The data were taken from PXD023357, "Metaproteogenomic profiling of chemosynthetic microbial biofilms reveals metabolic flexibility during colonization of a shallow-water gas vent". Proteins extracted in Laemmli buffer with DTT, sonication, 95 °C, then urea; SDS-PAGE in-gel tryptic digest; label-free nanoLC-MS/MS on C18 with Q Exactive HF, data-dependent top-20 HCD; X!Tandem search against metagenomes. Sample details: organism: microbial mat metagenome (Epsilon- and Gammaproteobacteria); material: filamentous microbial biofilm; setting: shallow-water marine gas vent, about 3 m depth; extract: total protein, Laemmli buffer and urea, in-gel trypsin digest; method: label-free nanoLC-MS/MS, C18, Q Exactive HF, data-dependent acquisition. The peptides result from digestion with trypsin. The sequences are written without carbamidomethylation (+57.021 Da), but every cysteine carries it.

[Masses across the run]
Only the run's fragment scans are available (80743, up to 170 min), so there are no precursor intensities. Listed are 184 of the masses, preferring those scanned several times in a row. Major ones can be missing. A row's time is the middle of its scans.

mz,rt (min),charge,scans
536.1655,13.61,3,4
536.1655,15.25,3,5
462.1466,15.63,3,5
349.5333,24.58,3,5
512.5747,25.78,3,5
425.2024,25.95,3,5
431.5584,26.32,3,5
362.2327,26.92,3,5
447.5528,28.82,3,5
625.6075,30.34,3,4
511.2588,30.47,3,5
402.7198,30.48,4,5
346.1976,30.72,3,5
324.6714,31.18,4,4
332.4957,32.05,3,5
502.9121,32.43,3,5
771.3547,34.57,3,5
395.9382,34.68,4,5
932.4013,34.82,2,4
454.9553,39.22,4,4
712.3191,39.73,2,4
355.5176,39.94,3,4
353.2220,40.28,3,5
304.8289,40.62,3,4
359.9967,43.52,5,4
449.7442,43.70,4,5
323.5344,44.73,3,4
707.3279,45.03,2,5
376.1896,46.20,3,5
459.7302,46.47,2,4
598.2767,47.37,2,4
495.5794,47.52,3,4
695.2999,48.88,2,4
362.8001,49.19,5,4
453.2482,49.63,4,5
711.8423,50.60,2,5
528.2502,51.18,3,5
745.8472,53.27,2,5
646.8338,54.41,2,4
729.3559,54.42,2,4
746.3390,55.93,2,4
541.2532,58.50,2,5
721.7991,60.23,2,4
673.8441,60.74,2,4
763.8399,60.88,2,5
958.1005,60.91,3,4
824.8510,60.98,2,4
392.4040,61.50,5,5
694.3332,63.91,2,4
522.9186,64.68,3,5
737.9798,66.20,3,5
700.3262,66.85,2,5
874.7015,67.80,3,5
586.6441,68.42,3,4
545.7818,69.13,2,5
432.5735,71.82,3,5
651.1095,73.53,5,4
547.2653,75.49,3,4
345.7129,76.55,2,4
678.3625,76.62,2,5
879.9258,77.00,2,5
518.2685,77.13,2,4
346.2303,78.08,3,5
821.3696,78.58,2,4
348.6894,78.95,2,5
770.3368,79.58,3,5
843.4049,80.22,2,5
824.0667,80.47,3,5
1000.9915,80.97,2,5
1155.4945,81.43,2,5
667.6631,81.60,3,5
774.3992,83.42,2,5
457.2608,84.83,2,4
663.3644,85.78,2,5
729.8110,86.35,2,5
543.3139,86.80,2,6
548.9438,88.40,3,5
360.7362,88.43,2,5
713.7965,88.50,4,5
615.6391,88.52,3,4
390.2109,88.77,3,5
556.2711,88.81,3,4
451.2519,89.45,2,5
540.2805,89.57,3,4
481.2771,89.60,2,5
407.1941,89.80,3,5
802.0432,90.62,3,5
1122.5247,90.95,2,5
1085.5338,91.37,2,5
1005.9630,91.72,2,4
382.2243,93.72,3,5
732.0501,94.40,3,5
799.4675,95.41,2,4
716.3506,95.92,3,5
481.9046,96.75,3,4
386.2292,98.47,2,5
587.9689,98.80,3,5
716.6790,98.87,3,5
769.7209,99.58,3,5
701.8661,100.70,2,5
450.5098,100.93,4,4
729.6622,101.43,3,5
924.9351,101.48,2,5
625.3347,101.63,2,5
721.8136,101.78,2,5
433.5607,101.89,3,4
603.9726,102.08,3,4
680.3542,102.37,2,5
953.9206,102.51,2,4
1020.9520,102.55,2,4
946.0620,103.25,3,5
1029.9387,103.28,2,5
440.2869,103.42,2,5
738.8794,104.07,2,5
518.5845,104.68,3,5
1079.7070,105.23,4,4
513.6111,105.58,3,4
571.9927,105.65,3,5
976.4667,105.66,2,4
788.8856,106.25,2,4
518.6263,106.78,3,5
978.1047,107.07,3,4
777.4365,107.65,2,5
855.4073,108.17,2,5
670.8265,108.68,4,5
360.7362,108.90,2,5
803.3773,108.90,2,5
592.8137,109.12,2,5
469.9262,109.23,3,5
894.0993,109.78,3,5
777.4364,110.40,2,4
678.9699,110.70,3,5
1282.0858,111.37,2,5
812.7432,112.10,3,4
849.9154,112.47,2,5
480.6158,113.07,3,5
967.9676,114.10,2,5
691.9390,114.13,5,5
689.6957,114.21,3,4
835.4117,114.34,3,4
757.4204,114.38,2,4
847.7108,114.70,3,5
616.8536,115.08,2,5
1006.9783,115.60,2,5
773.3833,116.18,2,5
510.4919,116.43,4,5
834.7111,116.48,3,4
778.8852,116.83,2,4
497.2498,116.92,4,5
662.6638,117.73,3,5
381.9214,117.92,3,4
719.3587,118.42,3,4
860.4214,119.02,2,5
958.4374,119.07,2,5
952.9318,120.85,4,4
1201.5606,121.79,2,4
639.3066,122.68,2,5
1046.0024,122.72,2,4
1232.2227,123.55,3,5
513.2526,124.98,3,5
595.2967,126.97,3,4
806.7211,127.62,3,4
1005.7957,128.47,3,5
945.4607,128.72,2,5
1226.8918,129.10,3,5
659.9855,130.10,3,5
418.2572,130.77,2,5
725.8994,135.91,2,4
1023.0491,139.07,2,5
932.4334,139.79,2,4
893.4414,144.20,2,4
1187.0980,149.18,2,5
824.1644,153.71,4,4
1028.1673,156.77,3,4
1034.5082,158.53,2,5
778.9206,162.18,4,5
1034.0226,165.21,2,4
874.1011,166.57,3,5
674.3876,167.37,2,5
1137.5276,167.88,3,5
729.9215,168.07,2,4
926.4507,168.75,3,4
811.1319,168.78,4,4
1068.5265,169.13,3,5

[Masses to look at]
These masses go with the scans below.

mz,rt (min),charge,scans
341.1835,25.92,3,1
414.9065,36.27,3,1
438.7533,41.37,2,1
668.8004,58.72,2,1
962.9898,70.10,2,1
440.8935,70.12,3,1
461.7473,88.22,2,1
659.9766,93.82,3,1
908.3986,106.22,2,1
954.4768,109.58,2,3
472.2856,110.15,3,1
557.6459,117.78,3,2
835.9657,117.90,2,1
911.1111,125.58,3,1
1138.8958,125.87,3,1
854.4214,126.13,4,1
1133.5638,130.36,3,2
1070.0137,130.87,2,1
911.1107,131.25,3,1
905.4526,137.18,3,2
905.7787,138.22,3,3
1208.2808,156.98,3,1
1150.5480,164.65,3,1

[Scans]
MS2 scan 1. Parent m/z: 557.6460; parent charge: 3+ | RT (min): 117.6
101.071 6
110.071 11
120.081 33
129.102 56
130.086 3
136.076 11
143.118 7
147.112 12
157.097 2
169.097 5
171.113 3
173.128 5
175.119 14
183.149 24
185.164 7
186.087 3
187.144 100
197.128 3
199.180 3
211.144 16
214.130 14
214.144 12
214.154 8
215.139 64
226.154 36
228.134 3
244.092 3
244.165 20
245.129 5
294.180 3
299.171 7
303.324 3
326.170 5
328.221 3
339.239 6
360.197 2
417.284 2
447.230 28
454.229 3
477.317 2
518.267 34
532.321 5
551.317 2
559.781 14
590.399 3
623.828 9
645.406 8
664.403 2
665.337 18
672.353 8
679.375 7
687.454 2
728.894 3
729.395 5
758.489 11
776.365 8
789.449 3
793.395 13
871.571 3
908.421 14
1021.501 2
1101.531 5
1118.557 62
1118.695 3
Matched peaks: 175.12 y1 +R, 360.20 y3 +AN, 447.23 y4 +S, 518.27 y5 +A, 665.34 y6 +F, 793.40 y7 +Q, 908.42 y8 +D, 1021.50 y9 +I, 1118.56 y10 +P, 559.78 y10^2+, 623.83 y11^2+ +K, 672.35 y12^2+ +P, 728.89 y13^2+ +L, 215.14 b2 +TL, 328.22 b3 +L, 776.37 y7-NH3, 1101.53 y10-NH3, 197.13 b2-H2O, 187.14 a2, 183.15 internal LP-CO, 186.09 internal AN, 211.14 internal LP, 226.15 internal PK, 244.09 internal DQ, 326.17 internal PID, 339.24 internal LPK, 454.23 internal PIDQ, 551.32 internal PKPID, 679.38 internal PKPIDQ, 101.07 imm(Q), 120.08 imm(F), 729.40 y13^2+ iso1
Leading candidate: TLLPKPIDQFASANR (prob. 0.99)

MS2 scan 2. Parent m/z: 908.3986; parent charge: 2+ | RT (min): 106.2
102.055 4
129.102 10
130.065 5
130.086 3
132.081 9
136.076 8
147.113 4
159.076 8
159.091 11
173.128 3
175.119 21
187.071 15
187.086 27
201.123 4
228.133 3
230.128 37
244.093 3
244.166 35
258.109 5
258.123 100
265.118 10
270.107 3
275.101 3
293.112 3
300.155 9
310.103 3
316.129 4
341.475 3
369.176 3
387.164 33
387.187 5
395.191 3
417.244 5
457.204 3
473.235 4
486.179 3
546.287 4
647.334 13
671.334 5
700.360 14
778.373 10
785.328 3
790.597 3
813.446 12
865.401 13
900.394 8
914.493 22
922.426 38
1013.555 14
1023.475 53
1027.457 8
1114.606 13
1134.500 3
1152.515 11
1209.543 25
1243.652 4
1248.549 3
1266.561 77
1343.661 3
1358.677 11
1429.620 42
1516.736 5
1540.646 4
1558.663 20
Matched peaks: none
Leading candidate: not identified

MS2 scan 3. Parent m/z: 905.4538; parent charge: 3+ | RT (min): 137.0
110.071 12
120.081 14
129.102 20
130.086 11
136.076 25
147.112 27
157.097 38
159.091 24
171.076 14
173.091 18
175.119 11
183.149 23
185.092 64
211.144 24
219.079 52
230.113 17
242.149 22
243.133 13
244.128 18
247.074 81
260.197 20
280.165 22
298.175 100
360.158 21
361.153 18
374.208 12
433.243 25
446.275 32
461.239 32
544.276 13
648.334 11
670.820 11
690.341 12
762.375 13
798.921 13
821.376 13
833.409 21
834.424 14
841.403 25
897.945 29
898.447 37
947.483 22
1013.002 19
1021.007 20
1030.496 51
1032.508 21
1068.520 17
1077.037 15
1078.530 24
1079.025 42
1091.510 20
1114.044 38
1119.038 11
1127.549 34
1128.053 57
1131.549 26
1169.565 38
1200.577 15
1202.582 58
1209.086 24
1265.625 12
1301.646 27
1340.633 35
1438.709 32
Matched peaks: 147.11 y1 +K, 260.20 y2 +L, 1169.57 y11, 841.40 y16^2+, 897.95 y17^2+ +L, 947.48 y18^2+ +V, 1013.00 y19^2+ +M, 1077.04 y20^2+ +Q, 1127.55 y21^2+ +T, 1209.09 y22^2+ +Y, 1265.63 y23^2+ +L, 185.09 b2 +SP, 298.18 b3 +L, 461.24 b4 +Y, 690.34 b6 +TQ, 821.38 b7 +M, 129.10 y1-H2O, 130.09 y1-NH3, 648.33 y6-H2O, 1068.52 y20-NH3^2+, 1119.04 y21-NH3^2+, 1200.58 y22-NH3^2+, 280.17 b3-H2O, 544.28 b5-H2O, 157.10 a2, 433.24 a4, 244.13 internal AAT, 361.15 internal TQM, 374.21 internal PLY, 120.08 imm(F), 136.08 imm(Y), 898.45 y17^2+ iso1, 1128.05 y21^2+ iso1
Leading candidate: SPLYTQMVLNNVGQYAATPGSDFLK (prob. 0.90)

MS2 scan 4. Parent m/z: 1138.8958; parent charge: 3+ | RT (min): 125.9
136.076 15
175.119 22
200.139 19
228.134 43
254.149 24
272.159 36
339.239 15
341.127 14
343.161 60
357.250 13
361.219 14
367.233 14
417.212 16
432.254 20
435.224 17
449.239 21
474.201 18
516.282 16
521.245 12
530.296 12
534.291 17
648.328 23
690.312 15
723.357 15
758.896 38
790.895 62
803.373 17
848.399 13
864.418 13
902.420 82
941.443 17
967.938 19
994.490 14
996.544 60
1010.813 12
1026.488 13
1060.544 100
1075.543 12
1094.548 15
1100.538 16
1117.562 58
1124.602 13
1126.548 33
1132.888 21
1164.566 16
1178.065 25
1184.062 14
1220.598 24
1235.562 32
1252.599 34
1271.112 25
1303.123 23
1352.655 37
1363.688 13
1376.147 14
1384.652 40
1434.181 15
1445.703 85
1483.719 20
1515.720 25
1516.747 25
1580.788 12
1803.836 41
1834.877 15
Matched peaks: 175.12 y1 +R, 864.42 y7, 1060.54 y9 +PV, 1580.79 y14, 790.90 y14^2+, 848.40 y15^2+ +D, 941.44 y17^2+ +GE, 1026.49 y19^2+ +GL, 1126.55 y21^2+ +SI, 1184.06 y22^2+ +D, 1252.60 y23^2+ +H, 1303.12 y24^2+ +T, 1384.65 y25^2+ +Y, 1434.18 y26^2+ +V, 1515.72 y27^2+ +Y, 272.16 b3 +IGT, 1363.69 b12, 1834.88 b17, 1178.07 b22^2+, 996.54 y9-CH4SO, 1124.60 y10-CH4SO, 758.90 y14-CH4SO^2+, 994.49 y19-CH4SO^2+, 1094.55 y21-CH4SO^2+, 1117.56 y21-H2O^2+, 1220.60 y23-CH4SO^2+, 1271.11 y24-CH4SO^2+, 1352.66 y25-CH4SO^2+, 1376.15 y25-NH3^2+, 1483.72 y27-CH4SO^2+, 254.15 b3-H2O, 367.23 b4-H2O, 530.30 b5-H2O, 1132.89 prec-H2O^3+, 228.13 internal GLG, 435.22 internal GTIY, 136.08 imm(Y)
Leading candidate: IGTIYVYTHDSIGLGEDGPTHQPVEQLATM[+15.9949]R (prob. 0.99)

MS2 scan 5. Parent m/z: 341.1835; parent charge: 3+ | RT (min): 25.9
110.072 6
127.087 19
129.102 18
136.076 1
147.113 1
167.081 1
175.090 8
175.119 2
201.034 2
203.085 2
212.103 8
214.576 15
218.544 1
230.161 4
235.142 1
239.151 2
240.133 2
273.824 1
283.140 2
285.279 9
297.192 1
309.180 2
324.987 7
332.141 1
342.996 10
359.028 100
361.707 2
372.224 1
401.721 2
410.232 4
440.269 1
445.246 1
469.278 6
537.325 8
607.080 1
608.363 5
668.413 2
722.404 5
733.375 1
Matched peaks: 147.11 y1 +K, 440.27 y3 +HR, 537.33 y4 +P, 608.36 y5 +A, 722.40 y6 +N, 361.71 y6^2+, 410.23 y7^2+ +P, 273.82 y7^3+, 203.09 b2 +AM, 129.10 y1-H2O, 401.72 y7-NH3^2+, 175.09 a2, 110.07 imm(H)
Leading candidate: AMPNAPHRK (prob. 0.95)

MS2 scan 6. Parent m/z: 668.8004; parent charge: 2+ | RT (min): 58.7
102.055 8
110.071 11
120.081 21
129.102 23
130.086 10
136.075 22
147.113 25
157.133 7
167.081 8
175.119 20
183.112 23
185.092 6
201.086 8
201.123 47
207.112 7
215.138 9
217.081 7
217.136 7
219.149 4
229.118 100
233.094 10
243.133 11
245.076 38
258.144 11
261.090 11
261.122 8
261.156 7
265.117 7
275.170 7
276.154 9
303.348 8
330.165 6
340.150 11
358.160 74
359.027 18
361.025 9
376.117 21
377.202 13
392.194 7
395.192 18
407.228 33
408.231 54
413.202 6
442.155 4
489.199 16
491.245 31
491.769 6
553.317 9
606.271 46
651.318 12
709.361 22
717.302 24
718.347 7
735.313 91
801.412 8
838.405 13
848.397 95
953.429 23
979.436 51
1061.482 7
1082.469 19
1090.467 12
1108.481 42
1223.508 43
Matched peaks: 147.11 y1 +K, 276.15 y2 +E, 377.20 y3 +T, 491.25 y4 +N, 606.27 y5 +D, 735.31 y6 +E, 848.40 y7 +L, 979.44 y8 +M, 1108.48 y9 +E, 1223.51 y10 +D, 229.12 b2 +LD, 358.16 b3 +E, 489.20 b4 +M, 129.10 y1-H2O, 130.09 y1-NH3, 258.14 y2-H2O, 717.30 y6-H2O, 1090.47 y9-H2O, 340.15 b3-H2O, 201.12 a2, 330.17 a3, 215.14 internal LE-CO, 217.08 internal DE-CO, 233.09 internal EM-CO, 243.13 internal LE, 245.08 internal DE, 261.09 internal EM, 376.12 internal DEM, 102.06 imm(E)
Leading candidate: LDEMLEDNTEK (prob. 0.99)

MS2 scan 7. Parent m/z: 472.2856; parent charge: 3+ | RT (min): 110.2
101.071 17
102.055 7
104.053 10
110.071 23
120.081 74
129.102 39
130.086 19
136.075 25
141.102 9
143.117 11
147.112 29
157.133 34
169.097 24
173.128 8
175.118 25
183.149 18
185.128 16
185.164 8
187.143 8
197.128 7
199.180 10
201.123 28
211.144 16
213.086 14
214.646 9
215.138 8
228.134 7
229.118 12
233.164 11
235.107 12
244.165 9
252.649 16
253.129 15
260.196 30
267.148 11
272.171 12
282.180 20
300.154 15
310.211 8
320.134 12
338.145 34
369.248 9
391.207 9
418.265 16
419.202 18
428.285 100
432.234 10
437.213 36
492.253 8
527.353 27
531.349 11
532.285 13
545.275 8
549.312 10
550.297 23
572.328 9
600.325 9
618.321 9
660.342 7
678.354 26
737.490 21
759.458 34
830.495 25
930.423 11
Matched peaks: 147.11 y1 +K, 260.20 y2 +L, 428.29 y4 +PA, 214.65 y4^2+, 527.35 y5 +V, 737.49 y7 +PL, 369.25 y7^2+, 338.15 b3 +EAH, 437.21 b4 +V, 550.30 b5 +I, 678.35 b6 +Q, 129.10 y1-H2O, 130.09 y1-NH3, 320.13 b3-H2O, 419.20 b4-H2O, 532.29 b5-H2O, 660.34 b6-H2O, 102.06 a1, 282.18 internal PAL, 310.21 internal PLV, 101.07 imm(Q), 110.07 imm(H)
Leading candidate: EAHVIQPLVPALK (prob. 0.99)

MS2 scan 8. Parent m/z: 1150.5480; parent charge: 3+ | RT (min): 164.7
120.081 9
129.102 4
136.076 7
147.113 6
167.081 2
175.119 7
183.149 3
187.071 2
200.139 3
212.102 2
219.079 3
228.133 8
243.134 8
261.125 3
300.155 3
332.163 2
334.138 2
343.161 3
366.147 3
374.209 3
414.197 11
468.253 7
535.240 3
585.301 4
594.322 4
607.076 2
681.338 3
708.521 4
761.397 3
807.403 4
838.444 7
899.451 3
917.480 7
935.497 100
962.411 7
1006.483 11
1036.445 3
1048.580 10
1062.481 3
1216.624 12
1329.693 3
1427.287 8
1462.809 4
Matched peaks: 147.11 y1 +K, 594.32 y6, 838.44 y8 +PF, 935.50 y9 +P, 468.25 y9^2+, 1048.58 y10 +I, 243.13 b2 +IE, 535.24 b4 +YE, 761.40 b6 +LL, 962.41 b16^2+, 129.10 y1-H2O, 917.48 y9-H2O, 1462.81 y14-CH4SO, 219.08 internal AM[+15.9949], 261.13 internal M[+15.9949]L, 332.16 internal AM[+15.9949]L, 334.14 internal DFA, 366.15 internal FAM[+15.9949], 374.21 internal M[+15.9949]LI, 585.30 internal PPFSGV, 120.08 imm(F), 136.08 imm(Y)
Leading candidate: IEYELLDGTMHEETFDFAM[+15.9949]LIPPFSGVGFK (prob. 0.75); alternatively IEYELLDGTM[+15.9949]HEETFDFAMLIPPFSGVGFK (prob. 0.15)

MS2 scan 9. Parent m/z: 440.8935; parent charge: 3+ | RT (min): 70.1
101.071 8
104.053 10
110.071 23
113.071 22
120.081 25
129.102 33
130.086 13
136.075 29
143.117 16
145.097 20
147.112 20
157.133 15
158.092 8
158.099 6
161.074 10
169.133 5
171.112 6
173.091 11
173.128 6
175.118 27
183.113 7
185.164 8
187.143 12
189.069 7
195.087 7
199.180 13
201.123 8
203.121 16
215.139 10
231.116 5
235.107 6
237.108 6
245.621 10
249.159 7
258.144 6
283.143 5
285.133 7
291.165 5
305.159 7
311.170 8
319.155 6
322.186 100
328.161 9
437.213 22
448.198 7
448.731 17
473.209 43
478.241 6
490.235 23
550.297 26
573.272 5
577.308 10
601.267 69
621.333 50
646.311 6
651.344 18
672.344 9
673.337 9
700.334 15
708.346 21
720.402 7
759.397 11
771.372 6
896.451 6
Matched peaks: 175.12 y1 +R, 322.19 y2 +F, 437.21 y3 +D, 550.30 y4 +L, 621.33 y5 +A, 311.17 y5^2+, 720.40 y6 +V, 473.21 b4, 237.11 b4^2+, 601.27 b5 +Q, 700.33 b6 +V, 771.37 b7 +A, 158.09 y1-NH3, 305.16 y2-NH3, 573.27 a5, 672.34 a6, 143.12 internal VA-CO, 171.11 internal VA, 101.07 imm(Q), 120.08 imm(F)
Leading candidate: SRNDQVALDFR (prob. 0.99)

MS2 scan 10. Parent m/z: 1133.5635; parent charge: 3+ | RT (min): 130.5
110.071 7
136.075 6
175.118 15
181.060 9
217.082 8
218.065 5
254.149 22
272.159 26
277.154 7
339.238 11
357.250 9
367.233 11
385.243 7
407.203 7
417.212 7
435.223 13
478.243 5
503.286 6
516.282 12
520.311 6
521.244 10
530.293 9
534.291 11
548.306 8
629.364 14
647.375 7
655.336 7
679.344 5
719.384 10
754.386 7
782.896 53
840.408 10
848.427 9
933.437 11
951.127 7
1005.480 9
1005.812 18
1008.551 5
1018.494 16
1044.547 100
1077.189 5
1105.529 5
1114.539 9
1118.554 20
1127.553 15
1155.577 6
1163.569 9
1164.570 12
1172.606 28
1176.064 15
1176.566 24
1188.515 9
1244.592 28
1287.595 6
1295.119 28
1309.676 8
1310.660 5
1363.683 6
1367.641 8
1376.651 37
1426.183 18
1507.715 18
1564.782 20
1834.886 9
Against scan 4, the neutral mass is about 16.00 Da lighter. The peaks in common include that scan's b3, b12, b17 and y1. Moved by the same mass, divided by the ion's charge: that scan's y7 to 848.43, y9 to 1044.55, y14 to 1564.78, y14^2+ to 782.90, y15^2+ to 840.41.
Matched peaks: 175.12 y1 +R, 407.20 y3 +TM, 478.24 y4 +A, 719.38 y6 +QL, 848.43 y7 +E, 1044.55 y9 +PV, 1172.61 y10 +Q, 1309.68 y11 +H, 655.34 y11^2+, 754.39 y13^2+ +PT, 1564.78 y14 +G, 782.90 y14^2+, 840.41 y15^2+ +D, 933.44 y17^2+ +GE, 1018.49 y19^2+ +GL, 1118.55 y21^2+ +SI, 1176.06 y22^2+ +D, 1244.59 y23^2+ +H, 1295.12 y24^2+ +T, 1376.65 y25^2+ +Y, 1426.18 y26^2+ +V, 1507.72 y27^2+ +Y, 272.16 b3 +IGT, 385.24 b4 +I, 548.31 b5 +Y, 647.38 b6 +V, 1163.57 b10, 1363.68 b12 +SI, 1834.89 b17, 1155.58 y10-NH3, 1367.64 y25-H2O^2+, 254.15 b3-H2O, 367.23 b4-H2O, 530.29 b5-H2O, 629.36 b6-H2O, 357.25 a4, 520.31 a5, 1127.55 prec-H2O^3+, 277.15 internal IY, 417.21 internal LATM, 435.22 internal GTIY, 110.07 imm(H), 136.08 imm(Y), 1164.57 b10 iso1, 1176.57 y22^2+ iso1
Leading candidate: IGTIYVYTHDSIGLGEDGPTHQPVEQLATMR (prob. 0.99)

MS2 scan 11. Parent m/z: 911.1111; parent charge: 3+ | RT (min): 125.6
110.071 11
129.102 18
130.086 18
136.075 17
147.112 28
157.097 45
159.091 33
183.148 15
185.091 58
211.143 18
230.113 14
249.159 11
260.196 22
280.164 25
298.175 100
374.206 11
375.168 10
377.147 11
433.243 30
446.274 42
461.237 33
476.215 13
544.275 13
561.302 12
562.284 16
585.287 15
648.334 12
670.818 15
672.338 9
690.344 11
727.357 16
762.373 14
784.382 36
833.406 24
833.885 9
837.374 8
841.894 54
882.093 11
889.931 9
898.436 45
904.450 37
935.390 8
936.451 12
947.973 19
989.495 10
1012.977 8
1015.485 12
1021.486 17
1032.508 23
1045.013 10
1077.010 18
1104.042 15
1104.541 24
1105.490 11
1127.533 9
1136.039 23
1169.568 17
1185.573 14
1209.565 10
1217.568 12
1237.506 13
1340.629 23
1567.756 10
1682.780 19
Against scan 3, this peptide measures about 16.97 Da heavier. The peaks in common include scan 3's b2, b3, b4, b6, y1, y2 and y11. Shifted by that mass, divided by the ion's charge: scan 3's y19^2+ to 1021.49, y21^2+ to 1136.04, y22^2+ to 1217.57.
Matched peaks: 147.11 y1 +K, 260.20 y2 +L, 1169.57 y11, 585.29 y11^2+, 727.36 y14^2+ +VGQ, 1567.76 y15 +N, 784.38 y15^2+, 1682.78 y16 +N[+0.9840], 841.89 y16^2+, 898.44 y17^2+ +L, 947.97 y18^2+ +V, 1021.49 y19^2+ +M[+15.9949], 1136.04 y21^2+ +TQ, 1217.57 y22^2+ +Y, 882.09 y24^3+ +PL, 185.09 b2 +SP, 298.18 b3 +L, 461.24 b4 +Y, 562.28 b5 +T, 690.34 b6 +Q, 837.37 b7 +M[+15.9949], 936.45 b8 +V, 129.10 y1-H2O, 130.09 y1-NH3, 648.33 y6-H2O, 989.50 y10-NH3, 889.93 y17-NH3^2+, 1012.98 y19-NH3^2+, 1077.01 y20-NH3^2+, 1104.04 y21-CH4SO^2+, 1127.53 y21-NH3^2+, 1185.57 y22-CH4SO^2+, 280.16 b3-H2O, 544.28 b5-H2O, 672.34 b6-H2O, 1032.51 b9-NH3, 157.10 a2, 433.24 a4, 183.15 internal PL-CO, 211.14 internal PL, 230.11 internal TQ, 374.21 internal PLY, 375.17 internal QM[+15.9949]V, 377.15 internal TQM[+15.9949], 476.22 internal TQM[+15.9949]V, 136.08 imm(Y), 1104.54 y21-CH4SO^2+ iso1
Leading candidate: SPLYTQM[+15.9949]VLN[+0.9840]NVGQYAATPGSDFLK (prob. 0.60); alternatively SPLYTQM[+15.9949]VLNN[+0.9840]VGQYAATPGSDFLK (prob. 0.30)

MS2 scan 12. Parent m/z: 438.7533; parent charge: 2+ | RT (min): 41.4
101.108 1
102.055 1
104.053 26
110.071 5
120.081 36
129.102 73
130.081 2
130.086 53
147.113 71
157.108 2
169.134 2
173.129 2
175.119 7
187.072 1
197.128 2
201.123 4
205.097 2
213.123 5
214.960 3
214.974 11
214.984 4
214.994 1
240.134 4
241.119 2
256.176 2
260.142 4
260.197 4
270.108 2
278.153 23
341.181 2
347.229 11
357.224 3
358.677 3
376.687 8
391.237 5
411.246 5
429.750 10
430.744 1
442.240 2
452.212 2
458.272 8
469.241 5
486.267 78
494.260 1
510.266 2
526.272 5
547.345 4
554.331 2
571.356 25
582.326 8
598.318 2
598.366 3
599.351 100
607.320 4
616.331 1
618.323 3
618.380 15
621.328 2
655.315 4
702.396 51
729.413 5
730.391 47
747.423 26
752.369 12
Matched peaks: 147.11 y1 +K, 278.15 y2 +M, 391.24 y3 +L, 621.33 y5 +TE, 256.18 b2 +RV, 357.22 b3 +T, 486.27 b4 +E, 599.35 b5 +L, 730.39 b6 +M, 129.10 y1-H2O, 130.09 y1-NH3, 260.14 y2-H2O, 469.24 b4-NH3, 582.33 b5-NH3, 458.27 a4, 571.36 a5, 702.40 a6, 429.75 prec-H2O^2+, 173.13 internal VT-CO, 201.12 internal VT, 101.11 imm(K), 102.06 imm(E), 104.05 imm(M)
Leading candidate: RVTELMK (prob. 0.85); alternatively none of these (prob. 0.15)

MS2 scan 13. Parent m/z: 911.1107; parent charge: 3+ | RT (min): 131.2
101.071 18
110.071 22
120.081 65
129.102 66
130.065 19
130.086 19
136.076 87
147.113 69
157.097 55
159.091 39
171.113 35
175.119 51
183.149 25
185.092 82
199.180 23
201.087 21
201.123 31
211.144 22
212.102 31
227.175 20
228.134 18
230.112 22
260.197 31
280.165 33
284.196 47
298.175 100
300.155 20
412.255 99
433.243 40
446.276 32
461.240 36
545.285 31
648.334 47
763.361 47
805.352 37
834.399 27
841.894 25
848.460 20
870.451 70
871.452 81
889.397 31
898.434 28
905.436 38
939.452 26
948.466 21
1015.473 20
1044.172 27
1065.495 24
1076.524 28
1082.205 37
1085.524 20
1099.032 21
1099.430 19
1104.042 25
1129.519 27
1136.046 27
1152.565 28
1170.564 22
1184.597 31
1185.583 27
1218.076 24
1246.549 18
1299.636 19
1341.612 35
Matched peaks: 147.11 y1 +K, 260.20 y2 +L, 1085.52 y20^2+, 1136.05 y21^2+ +T, 185.09 b2 +SP, 298.18 b3 +L, 461.24 b4 +Y, 129.10 y1-H2O, 130.09 y1-NH3, 648.33 y6-H2O, 1152.57 y11-NH3, 1076.52 y20-H2O^2+, 280.17 b3-H2O, 157.10 a2, 433.24 a4, 905.44 prec-NH3^3+, 101.07 imm(Q), 120.08 imm(F), 136.08 imm(Y)
Leading candidate: SPLYTQM[+15.9949]VLNN[+0.9840]VGQYAATPGSDFLK (prob. 0.15); alternatively SPLYTQM[+15.9949]VLN[+0.9840]NVGQYAATPGSDFLK (prob. 0.10); alternatively SPLYTQMVLNNVGQ[+0.9840]YAATP[+15.9949]GSDFLK (prob. 0.05); alternatively none of these (prob. 0.70)

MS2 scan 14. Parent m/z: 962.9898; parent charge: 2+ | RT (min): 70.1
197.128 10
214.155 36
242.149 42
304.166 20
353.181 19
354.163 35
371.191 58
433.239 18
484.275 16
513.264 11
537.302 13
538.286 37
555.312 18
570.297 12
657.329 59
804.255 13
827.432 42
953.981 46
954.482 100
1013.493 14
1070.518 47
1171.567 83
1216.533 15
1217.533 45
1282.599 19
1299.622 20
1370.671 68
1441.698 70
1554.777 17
Matched peaks: 433.24 y5, 570.30 y6 +H, 657.33 y7 +S, 827.43 y9 +AV, 1013.49 y11 +AD, 1070.52 y12 +G, 1171.57 y13 +T, 1299.62 y14 +Q, 1370.67 y15 +A, 1441.70 y16 +A, 1554.78 y17 +I, 242.15 b2 +QI, 371.19 b3 +E, 484.28 b4 +I, 555.31 b5 +A, 1282.60 y14-NH3, 353.18 b3-H2O, 354.16 b3-NH3, 537.30 b5-H2O, 538.29 b5-NH3, 214.16 a2, 953.98 prec-H2O^2+, 954.48 prec-NH3^2+
Leading candidate: QIEIAAQTGADAVSHGATGK (prob. 0.99)

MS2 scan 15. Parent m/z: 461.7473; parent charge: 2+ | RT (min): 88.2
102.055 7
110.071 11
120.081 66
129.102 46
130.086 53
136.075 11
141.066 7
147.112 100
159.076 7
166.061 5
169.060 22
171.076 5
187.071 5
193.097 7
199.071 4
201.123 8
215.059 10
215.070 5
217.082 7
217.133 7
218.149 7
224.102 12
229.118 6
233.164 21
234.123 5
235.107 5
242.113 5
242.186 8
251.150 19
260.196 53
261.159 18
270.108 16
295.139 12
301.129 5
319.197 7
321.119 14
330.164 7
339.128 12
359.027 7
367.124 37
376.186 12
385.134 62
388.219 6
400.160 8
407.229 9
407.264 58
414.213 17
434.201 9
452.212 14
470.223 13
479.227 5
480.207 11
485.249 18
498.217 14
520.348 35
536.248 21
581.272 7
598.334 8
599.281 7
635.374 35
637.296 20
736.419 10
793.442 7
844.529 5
Matched peaks: 147.11 y1 +K, 260.20 y2 +L, 407.26 y3 +F, 520.35 y4 +L, 635.37 y5 +D, 736.42 y6 +T, 793.44 y7 +G, 187.07 b2 +EG, 129.10 y1-H2O, 130.09 y1-NH3, 242.19 y2-H2O, 388.22 y7-H2O^2+, 169.06 b2-H2O, 270.11 b3-H2O, 385.13 b4-H2O, 498.22 b5-H2O, 102.06 a1, 159.08 a2, 199.07 internal TD-H2O, 201.12 internal DL-CO, 217.08 internal TD, 229.12 internal DL, 233.16 internal LF-CO, 261.16 internal LF, 330.16 internal TDL, 376.19 internal DLF, 120.08 imm(F)
Leading candidate: EGTDLFLK (prob. 0.99)

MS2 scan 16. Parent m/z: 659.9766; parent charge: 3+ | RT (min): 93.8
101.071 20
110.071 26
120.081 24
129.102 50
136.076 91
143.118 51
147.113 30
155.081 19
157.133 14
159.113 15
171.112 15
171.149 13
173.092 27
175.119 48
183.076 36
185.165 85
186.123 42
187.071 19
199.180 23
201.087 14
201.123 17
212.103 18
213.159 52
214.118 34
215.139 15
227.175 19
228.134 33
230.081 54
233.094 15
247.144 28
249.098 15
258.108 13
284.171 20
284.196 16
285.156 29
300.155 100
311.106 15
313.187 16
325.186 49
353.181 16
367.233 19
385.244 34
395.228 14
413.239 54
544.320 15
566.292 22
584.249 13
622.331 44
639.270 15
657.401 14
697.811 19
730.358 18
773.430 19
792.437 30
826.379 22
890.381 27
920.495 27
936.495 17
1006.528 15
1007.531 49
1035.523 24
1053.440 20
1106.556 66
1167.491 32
Matched peaks: 147.11 y1 +K, 284.17 y2 +H, 730.36 y6, 890.38 y7 +C, 1053.44 y8 +Y, 1167.49 y9 +N, 584.25 y9^2+, 697.81 y11^2+ +VQ, 201.09 b2 +EA, 258.11 b3 +G, 129.10 y1-H2O, 639.27 y10-H2O^2+, 183.08 b2-H2O, 353.18 b4-H2O, 566.29 b6-H2O, 173.09 a2, 285.16 internal GIN, 313.19 internal NVV, 101.07 imm(Q), 110.07 imm(H), 136.08 imm(Y)
Leading candidate: EAGINVVQNYCAM[+15.9949]VEHK (prob. 0.99)

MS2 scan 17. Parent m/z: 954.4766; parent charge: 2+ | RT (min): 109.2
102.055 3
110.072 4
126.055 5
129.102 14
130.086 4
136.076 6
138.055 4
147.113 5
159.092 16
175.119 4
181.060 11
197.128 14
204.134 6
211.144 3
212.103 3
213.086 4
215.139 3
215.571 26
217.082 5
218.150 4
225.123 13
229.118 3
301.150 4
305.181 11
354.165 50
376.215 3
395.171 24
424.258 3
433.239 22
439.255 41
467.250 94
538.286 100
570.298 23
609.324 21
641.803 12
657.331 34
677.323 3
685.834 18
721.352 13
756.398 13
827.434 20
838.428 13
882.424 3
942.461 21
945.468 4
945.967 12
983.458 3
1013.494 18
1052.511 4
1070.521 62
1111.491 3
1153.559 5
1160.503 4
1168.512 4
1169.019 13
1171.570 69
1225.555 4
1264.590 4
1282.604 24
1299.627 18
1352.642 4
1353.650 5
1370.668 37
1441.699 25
Against scan 14, this peptide measures about 17.03 Da lighter. Shared peaks include scan 14's y7, y9, y11, y12, y13, y14, y15 and y16. Shifted by that mass: that scan's b2 to 225.12, b3 to 354.17, b4 to 467.25, b5 to 538.29.
Matched peaks: 147.11 y1 +K, 204.13 y2 +G, 305.18 y3 +T, 376.22 y4 +A, 433.24 y5 +G, 570.30 y6 +H, 657.33 y7 +S, 756.40 y8 +V, 827.43 y9 +A, 942.46 y10 +D, 1013.49 y11 +A, 1070.52 y12 +G, 1171.57 y13 +T, 1299.63 y14 +Q, 1370.67 y15 +A, 685.83 y15^2+, 1441.70 y16 +A, 721.35 y16^2+, 225.12 b2 +[-17.0265]-QI, 354.17 b3 +E, 467.25 b4 +I, 538.29 b5 +A, 609.32 b6 +A, 838.43 b8 +QT, 129.10 y1-H2O, 130.09 y1-NH3, 1052.51 y12-H2O, 1153.56 y13-H2O, 1282.60 y14-NH3, 641.80 y14-NH3^2+, 1352.64 y15-H2O, 677.32 y15-NH3^2+, 197.13 a2, 439.26 a4, 945.47 prec-H2O^2+, 945.97 prec-NH3^2+, 301.15 internal AQT, 102.06 imm(E), 110.07 imm(H), 1353.65 y15-H2O iso1
Leading candidate: [-17.0265]-QIEIAAQTGADAVSHGATGK (prob. 0.99)

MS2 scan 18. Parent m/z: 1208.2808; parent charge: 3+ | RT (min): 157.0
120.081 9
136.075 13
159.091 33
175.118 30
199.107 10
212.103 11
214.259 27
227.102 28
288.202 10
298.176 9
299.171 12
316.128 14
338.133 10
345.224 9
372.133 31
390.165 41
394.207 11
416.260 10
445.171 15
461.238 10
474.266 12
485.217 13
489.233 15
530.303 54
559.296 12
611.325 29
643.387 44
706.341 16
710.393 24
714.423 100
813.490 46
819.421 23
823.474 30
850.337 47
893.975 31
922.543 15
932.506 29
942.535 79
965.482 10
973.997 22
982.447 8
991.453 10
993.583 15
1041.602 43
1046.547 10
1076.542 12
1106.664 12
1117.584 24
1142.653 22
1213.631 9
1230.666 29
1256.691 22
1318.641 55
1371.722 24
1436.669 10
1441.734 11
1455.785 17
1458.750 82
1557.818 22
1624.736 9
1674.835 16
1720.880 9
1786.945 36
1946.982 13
Matched peaks: 175.12 y1 +R, 288.20 y2 +I, 416.26 y3 +Q, 530.30 y4 +N, 643.39 y5 +I, 714.42 y6 +A, 813.49 y7 +V, 942.54 y8 +E, 1041.60 y9 +V, 1142.65 y10 +T, 1256.69 y11 +N, 1371.72 y12 +D, 1458.75 y13 +S, 1557.82 y14 +V, 1720.88 y15 +Y, 1946.98 y17 +PE, 974.00 y17^2+, 706.34 b6, 819.42 b7 +I, 932.51 b8 +I, 1046.55 b9 +N, 1117.58 b10 +A, 559.30 b10^2+, 1230.67 b11 +L, 1674.84 b14 +WEE, 1441.73 y13-NH3, 965.48 y17-NH3^2+, 199.11 internal EP-CO, 227.10 internal EP, 299.17 internal INA, 316.13 internal WE, 390.17 internal PEY, 445.17 internal WEE, 489.23 internal PEYV, 120.08 imm(F), 136.08 imm(Y), 159.09 imm(W)
Leading candidate: VFSKDEIINALWEEPEYVSDNTVEVAINQIR selected as M+2 (prob. 0.99)

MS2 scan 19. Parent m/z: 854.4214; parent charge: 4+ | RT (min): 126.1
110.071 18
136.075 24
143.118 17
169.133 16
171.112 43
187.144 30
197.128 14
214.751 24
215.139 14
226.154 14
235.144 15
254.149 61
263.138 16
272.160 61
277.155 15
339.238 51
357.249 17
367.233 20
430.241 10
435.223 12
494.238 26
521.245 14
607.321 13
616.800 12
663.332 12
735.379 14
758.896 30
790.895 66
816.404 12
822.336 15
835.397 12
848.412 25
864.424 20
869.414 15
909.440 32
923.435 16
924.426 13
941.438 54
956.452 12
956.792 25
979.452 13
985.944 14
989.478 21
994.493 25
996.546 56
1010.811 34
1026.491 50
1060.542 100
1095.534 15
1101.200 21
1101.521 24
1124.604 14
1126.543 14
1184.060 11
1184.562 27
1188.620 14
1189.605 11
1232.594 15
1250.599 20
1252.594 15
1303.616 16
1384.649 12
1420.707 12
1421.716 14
Same neutral mass as scan 4, in a different charge state and at about the same time. The peaks in common include that scan's y14^2+, y15^2+, y17^2+, y19^2+, y21^2+, y22^2+, y23^2+ and y25^2+.
Matched peaks: 494.24 y4, 607.32 y5 +L, 735.38 y6 +Q, 864.42 y7 +E, 1060.54 y9 +PV, 663.33 y11^2+ +HQ, 790.90 y14^2+ +GPT, 848.41 y15^2+ +D, 941.44 y17^2+ +GE, 1026.49 y19^2+ +GL, 1126.54 y21^2+ +SI, 1184.06 y22^2+ +D, 1252.59 y23^2+ +H, 835.40 y23^3+, 1384.65 y25^2+ +YT, 923.44 y25^3+, 956.45 y26^3+ +V, 1010.81 y27^3+ +Y, 1101.20 y30^3+ +GTI, 171.11 b2 +IG, 272.16 b3 +T, 1250.60 b11, 1420.71 b13 +IG, 430.24 y4-CH4SO, 996.55 y9-CH4SO, 1124.60 y10-CH4SO, 758.90 y14-CH4SO^2+, 816.40 y15-CH4SO^2+, 909.44 y17-CH4SO^2+, 994.49 y19-CH4SO^2+, 254.15 b3-H2O, 367.23 b4-H2O, 1232.59 b11-H2O, 616.80 b11-H2O^2+, 143.12 a2, 169.13 internal PV-CO, 187.14 internal TI-CO, 197.13 internal PV, 215.14 internal TI, 235.14 internal YV-CO, 263.14 internal YV, 277.16 internal IY, 435.22 internal GTIY, 110.07 imm(H), 136.08 imm(Y), 956.79 y26^3+ iso1, 1184.56 y22^2+ iso1, 1421.72 b13 iso1
Leading candidate: IGTIYVYTHDSIGLGEDGPTHQPVEQLATM[+15.9949]R (prob. 0.99)

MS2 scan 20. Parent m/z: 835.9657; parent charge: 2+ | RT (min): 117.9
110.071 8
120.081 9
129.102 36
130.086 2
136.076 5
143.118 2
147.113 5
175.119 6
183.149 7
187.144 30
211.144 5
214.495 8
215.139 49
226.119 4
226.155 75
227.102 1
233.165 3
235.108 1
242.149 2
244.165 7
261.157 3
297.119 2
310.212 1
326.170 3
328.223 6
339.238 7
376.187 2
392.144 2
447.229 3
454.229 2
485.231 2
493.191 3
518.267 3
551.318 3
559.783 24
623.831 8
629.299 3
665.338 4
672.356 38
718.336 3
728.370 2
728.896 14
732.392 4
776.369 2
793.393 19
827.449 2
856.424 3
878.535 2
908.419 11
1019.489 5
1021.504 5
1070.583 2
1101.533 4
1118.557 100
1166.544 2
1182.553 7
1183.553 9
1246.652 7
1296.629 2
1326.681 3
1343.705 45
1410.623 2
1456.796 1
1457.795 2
Same neutral mass as scan 1, at another charge and at about the same time. The peaks in common include scan 1's y7, y8, y9, y10, y10^2+, y11^2+, y12^2+ and y13^2+.
Matched peaks: 175.12 y1 +R, 447.23 y4 +SAN, 518.27 y5 +A, 665.34 y6 +F, 793.39 y7 +Q, 908.42 y8 +D, 1021.50 y9 +I, 1118.56 y10 +P, 559.78 y10^2+, 1246.65 y11 +K, 623.83 y11^2+, 1343.71 y12 +P, 672.36 y12^2+, 1456.80 y13 +L, 728.90 y13^2+, 215.14 b2 +TL, 328.22 b3 +L, 878.54 b8, 776.37 y7-NH3, 1101.53 y10-NH3, 1326.68 y12-NH3, 310.21 b3-H2O, 187.14 a2, 827.45 prec-NH3^2+, 183.15 internal LP-CO, 211.14 internal LP, 226.16 internal PK, 326.17 internal PID, 339.24 internal LPK, 454.23 internal PIDQ, 551.32 internal PKPID, 120.08 imm(F), 1457.80 y13 iso1
Leading candidate: TLLPKPIDQFASANR (prob. 0.99)

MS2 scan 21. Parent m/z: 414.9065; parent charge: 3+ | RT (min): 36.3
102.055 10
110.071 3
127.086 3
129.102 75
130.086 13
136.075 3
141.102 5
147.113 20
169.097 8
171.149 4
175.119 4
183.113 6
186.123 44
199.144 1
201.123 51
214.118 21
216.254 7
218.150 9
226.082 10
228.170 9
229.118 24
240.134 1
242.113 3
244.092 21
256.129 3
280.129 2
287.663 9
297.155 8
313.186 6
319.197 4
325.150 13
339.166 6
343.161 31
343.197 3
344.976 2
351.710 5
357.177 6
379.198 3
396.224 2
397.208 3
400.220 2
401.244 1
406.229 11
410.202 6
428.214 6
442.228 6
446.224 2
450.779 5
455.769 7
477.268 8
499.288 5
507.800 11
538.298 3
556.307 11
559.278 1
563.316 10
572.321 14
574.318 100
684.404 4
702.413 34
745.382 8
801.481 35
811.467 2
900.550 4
Matched peaks: 175.12 y1 +R, 702.41 y6, 351.71 y6^2+, 801.48 y7 +V, 401.24 y7^2+, 900.55 y8 +V, 450.78 y8^2+, 507.80 y9^2+ +N, 572.32 y10^2+ +E, 229.12 b2 +VE, 343.16 b3 +N, 442.23 b4 +V, 136.08 y2-NH3^2+, 684.40 y6-H2O, 343.20 y6-NH3^2+, 499.29 y9-NH3^2+, 563.32 y10-H2O^2+, 325.15 b3-H2O, 201.12 a2, 313.19 internal NVV, 102.06 imm(E)
Leading candidate: VENVVTILSP[+15.9949]R (prob. 0.70); alternatively none of these (prob. 0.30)

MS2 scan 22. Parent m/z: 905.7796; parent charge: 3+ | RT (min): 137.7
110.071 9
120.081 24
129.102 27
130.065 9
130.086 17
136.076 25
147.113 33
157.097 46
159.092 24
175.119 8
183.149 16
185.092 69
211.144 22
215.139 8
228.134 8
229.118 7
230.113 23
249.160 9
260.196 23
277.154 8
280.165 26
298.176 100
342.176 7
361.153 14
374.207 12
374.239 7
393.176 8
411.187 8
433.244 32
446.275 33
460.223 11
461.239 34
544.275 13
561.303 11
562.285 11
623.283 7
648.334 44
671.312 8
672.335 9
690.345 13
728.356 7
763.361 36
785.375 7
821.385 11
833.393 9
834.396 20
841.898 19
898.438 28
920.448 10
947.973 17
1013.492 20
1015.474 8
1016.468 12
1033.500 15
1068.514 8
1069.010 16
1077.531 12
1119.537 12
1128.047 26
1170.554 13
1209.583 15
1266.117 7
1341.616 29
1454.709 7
Matched peaks: 147.11 y1 +K, 260.20 y2 +L, 1454.71 y14, 841.90 y16^2+ +NN, 898.44 y17^2+ +L, 947.97 y18^2+ +V, 1013.49 y19^2+ +M, 1077.53 y20^2+ +Q, 1128.05 y21^2+ +T, 1209.58 y22^2+ +Y, 1266.12 y23^2+ +L, 185.09 b2 +SP, 298.18 b3 +L, 461.24 b4 +Y, 562.29 b5 +T, 690.35 b6 +Q, 821.39 b7 +M, 920.45 b8 +V, 129.10 y1-H2O, 130.09 y1-NH3, 648.33 y6-H2O, 833.39 y16-NH3^2+, 1068.51 y20-H2O^2+, 1069.01 y20-NH3^2+, 1119.54 y21-NH3^2+, 280.17 b3-H2O, 544.28 b5-H2O, 672.34 b6-H2O, 157.10 a2, 433.24 a4, 183.15 internal PL-CO, 211.14 internal PL, 228.13 internal LN, 230.11 internal TQ, 249.16 internal LY-CO, 277.15 internal LY, 342.18 internal LNN, 361.15 internal TQM, 374.21 internal PLY, 393.18 internal YTQ, 460.22 internal TQMV, 120.08 imm(F), 136.08 imm(Y)
Leading candidate: SPLYTQMVLNNVGQ[+0.9840]YAATPGSDFLK (prob. 0.20); alternatively SPLYTQMVLNN[+0.9840]VGQYAATPGSDFLK (prob. 0.10); alternatively SPLYTQMVLN[+0.9840]NVGQYAATPGSDFLK (prob. 0.05); alternatively none of these (prob. 0.65)

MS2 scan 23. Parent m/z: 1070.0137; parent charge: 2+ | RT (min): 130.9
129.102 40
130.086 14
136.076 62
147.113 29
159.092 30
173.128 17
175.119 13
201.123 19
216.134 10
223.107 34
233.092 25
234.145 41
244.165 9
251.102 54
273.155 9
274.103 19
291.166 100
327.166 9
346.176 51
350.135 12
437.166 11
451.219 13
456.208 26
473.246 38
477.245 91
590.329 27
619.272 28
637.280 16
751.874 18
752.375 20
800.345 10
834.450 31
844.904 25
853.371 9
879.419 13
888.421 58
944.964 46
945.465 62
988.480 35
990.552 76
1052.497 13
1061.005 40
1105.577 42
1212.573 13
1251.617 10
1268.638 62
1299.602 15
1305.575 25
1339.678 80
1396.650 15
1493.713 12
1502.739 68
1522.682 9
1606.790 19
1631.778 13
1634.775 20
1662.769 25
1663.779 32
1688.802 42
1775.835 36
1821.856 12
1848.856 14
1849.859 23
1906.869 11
Matched peaks: 147.11 y1 +K, 234.15 y2 +S, 291.17 y3 +G, 477.25 y4 +W, 590.33 y5 +L, 834.45 y7 +PF, 990.55 y8 +R, 1105.58 y9 +D, 1268.64 y10 +Y, 1339.68 y11 +A, 1502.74 y12 +Y, 751.87 y12^2+, 1631.78 y13 +E, 1688.80 y14 +G, 844.90 y14^2+, 1775.84 y15 +S, 888.42 y15^2+, 944.96 y16^2+ +L, 988.48 y17^2+ +S, 251.10 b2 +YS, 451.22 b4 +LS, 637.28 b6 +GE, 800.35 b7 +Y, 1305.58 b11, 1662.77 b14 +PFL, 1848.86 b15 +W, 129.10 y1-H2O, 130.09 y1-NH3, 216.13 y2-H2O, 273.16 y3-H2O, 1251.62 y10-NH3, 879.42 y15-H2O^2+, 233.09 b2-H2O, 346.18 b3-H2O, 619.27 b6-H2O, 853.37 b8-H2O, 223.11 a2, 1634.78 a14, 1061.01 prec-H2O^2+, 173.13 internal SL-CO, 201.12 internal SL, 274.10 internal SGE, 350.14 internal GEY, 437.17 internal SGEY, 136.08 imm(Y), 159.09 imm(W), 752.38 y12^2+ iso1, 945.47 y16^2+ iso1, 1663.78 b14 iso1, 1849.86 b15 iso1
Leading candidate: YSLSGEYAYDRPFLWGSK (prob. 0.99)

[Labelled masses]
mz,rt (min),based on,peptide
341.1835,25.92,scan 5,AMPNAPHRK
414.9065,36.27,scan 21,VENVVTILSP[+15.9949]R (uncertain)
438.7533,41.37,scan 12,RVTELMK
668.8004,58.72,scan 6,LDEMLEDNTEK
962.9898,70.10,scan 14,QIEIAAQTGADAVSHGATGK
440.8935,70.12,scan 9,SRNDQVALDFR
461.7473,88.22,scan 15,EGTDLFLK
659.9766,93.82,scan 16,EAGINVVQNYCAM[+15.9949]VEHK
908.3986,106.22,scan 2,unlabelled
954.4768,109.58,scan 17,[-17.0265]-QIEIAAQTGADAVSHGATGK
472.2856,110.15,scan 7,EAHVIQPLVPALK
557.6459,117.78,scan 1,TLLPKPIDQFASANR
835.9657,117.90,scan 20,TLLPKPIDQFASANR
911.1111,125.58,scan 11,SPLYTQM[+15.9949]VLN[+0.9840]NVGQYAATPGSDFLK (site uncertain)
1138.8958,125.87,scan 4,IGTIYVYTHDSIGLGEDGPTHQPVEQLATM[+15.9949]R
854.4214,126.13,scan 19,IGTIYVYTHDSIGLGEDGPTHQPVEQLATM[+15.9949]R
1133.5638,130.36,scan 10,IGTIYVYTHDSIGLGEDGPTHQPVEQLATMR
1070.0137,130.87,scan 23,YSLSGEYAYDRPFLWGSK
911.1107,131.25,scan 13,SPLYTQM[+15.9949]VLNN[+0.9840]VGQYAATPGSDFLK (only a guess)
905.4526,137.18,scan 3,SPLYTQMVLNNVGQYAATPGSDFLK
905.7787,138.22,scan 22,SPLYTQMVLNNVGQ[+0.9840]YAATPGSDFLK (only a guess)
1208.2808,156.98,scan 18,VFSKDEIINALWEEPEYVSDNTVEVAINQIR selected as M+2
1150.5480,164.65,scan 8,IEYELLDGTMHEETFDFAM[+15.9949]LIPPFSGVGFK (site uncertain)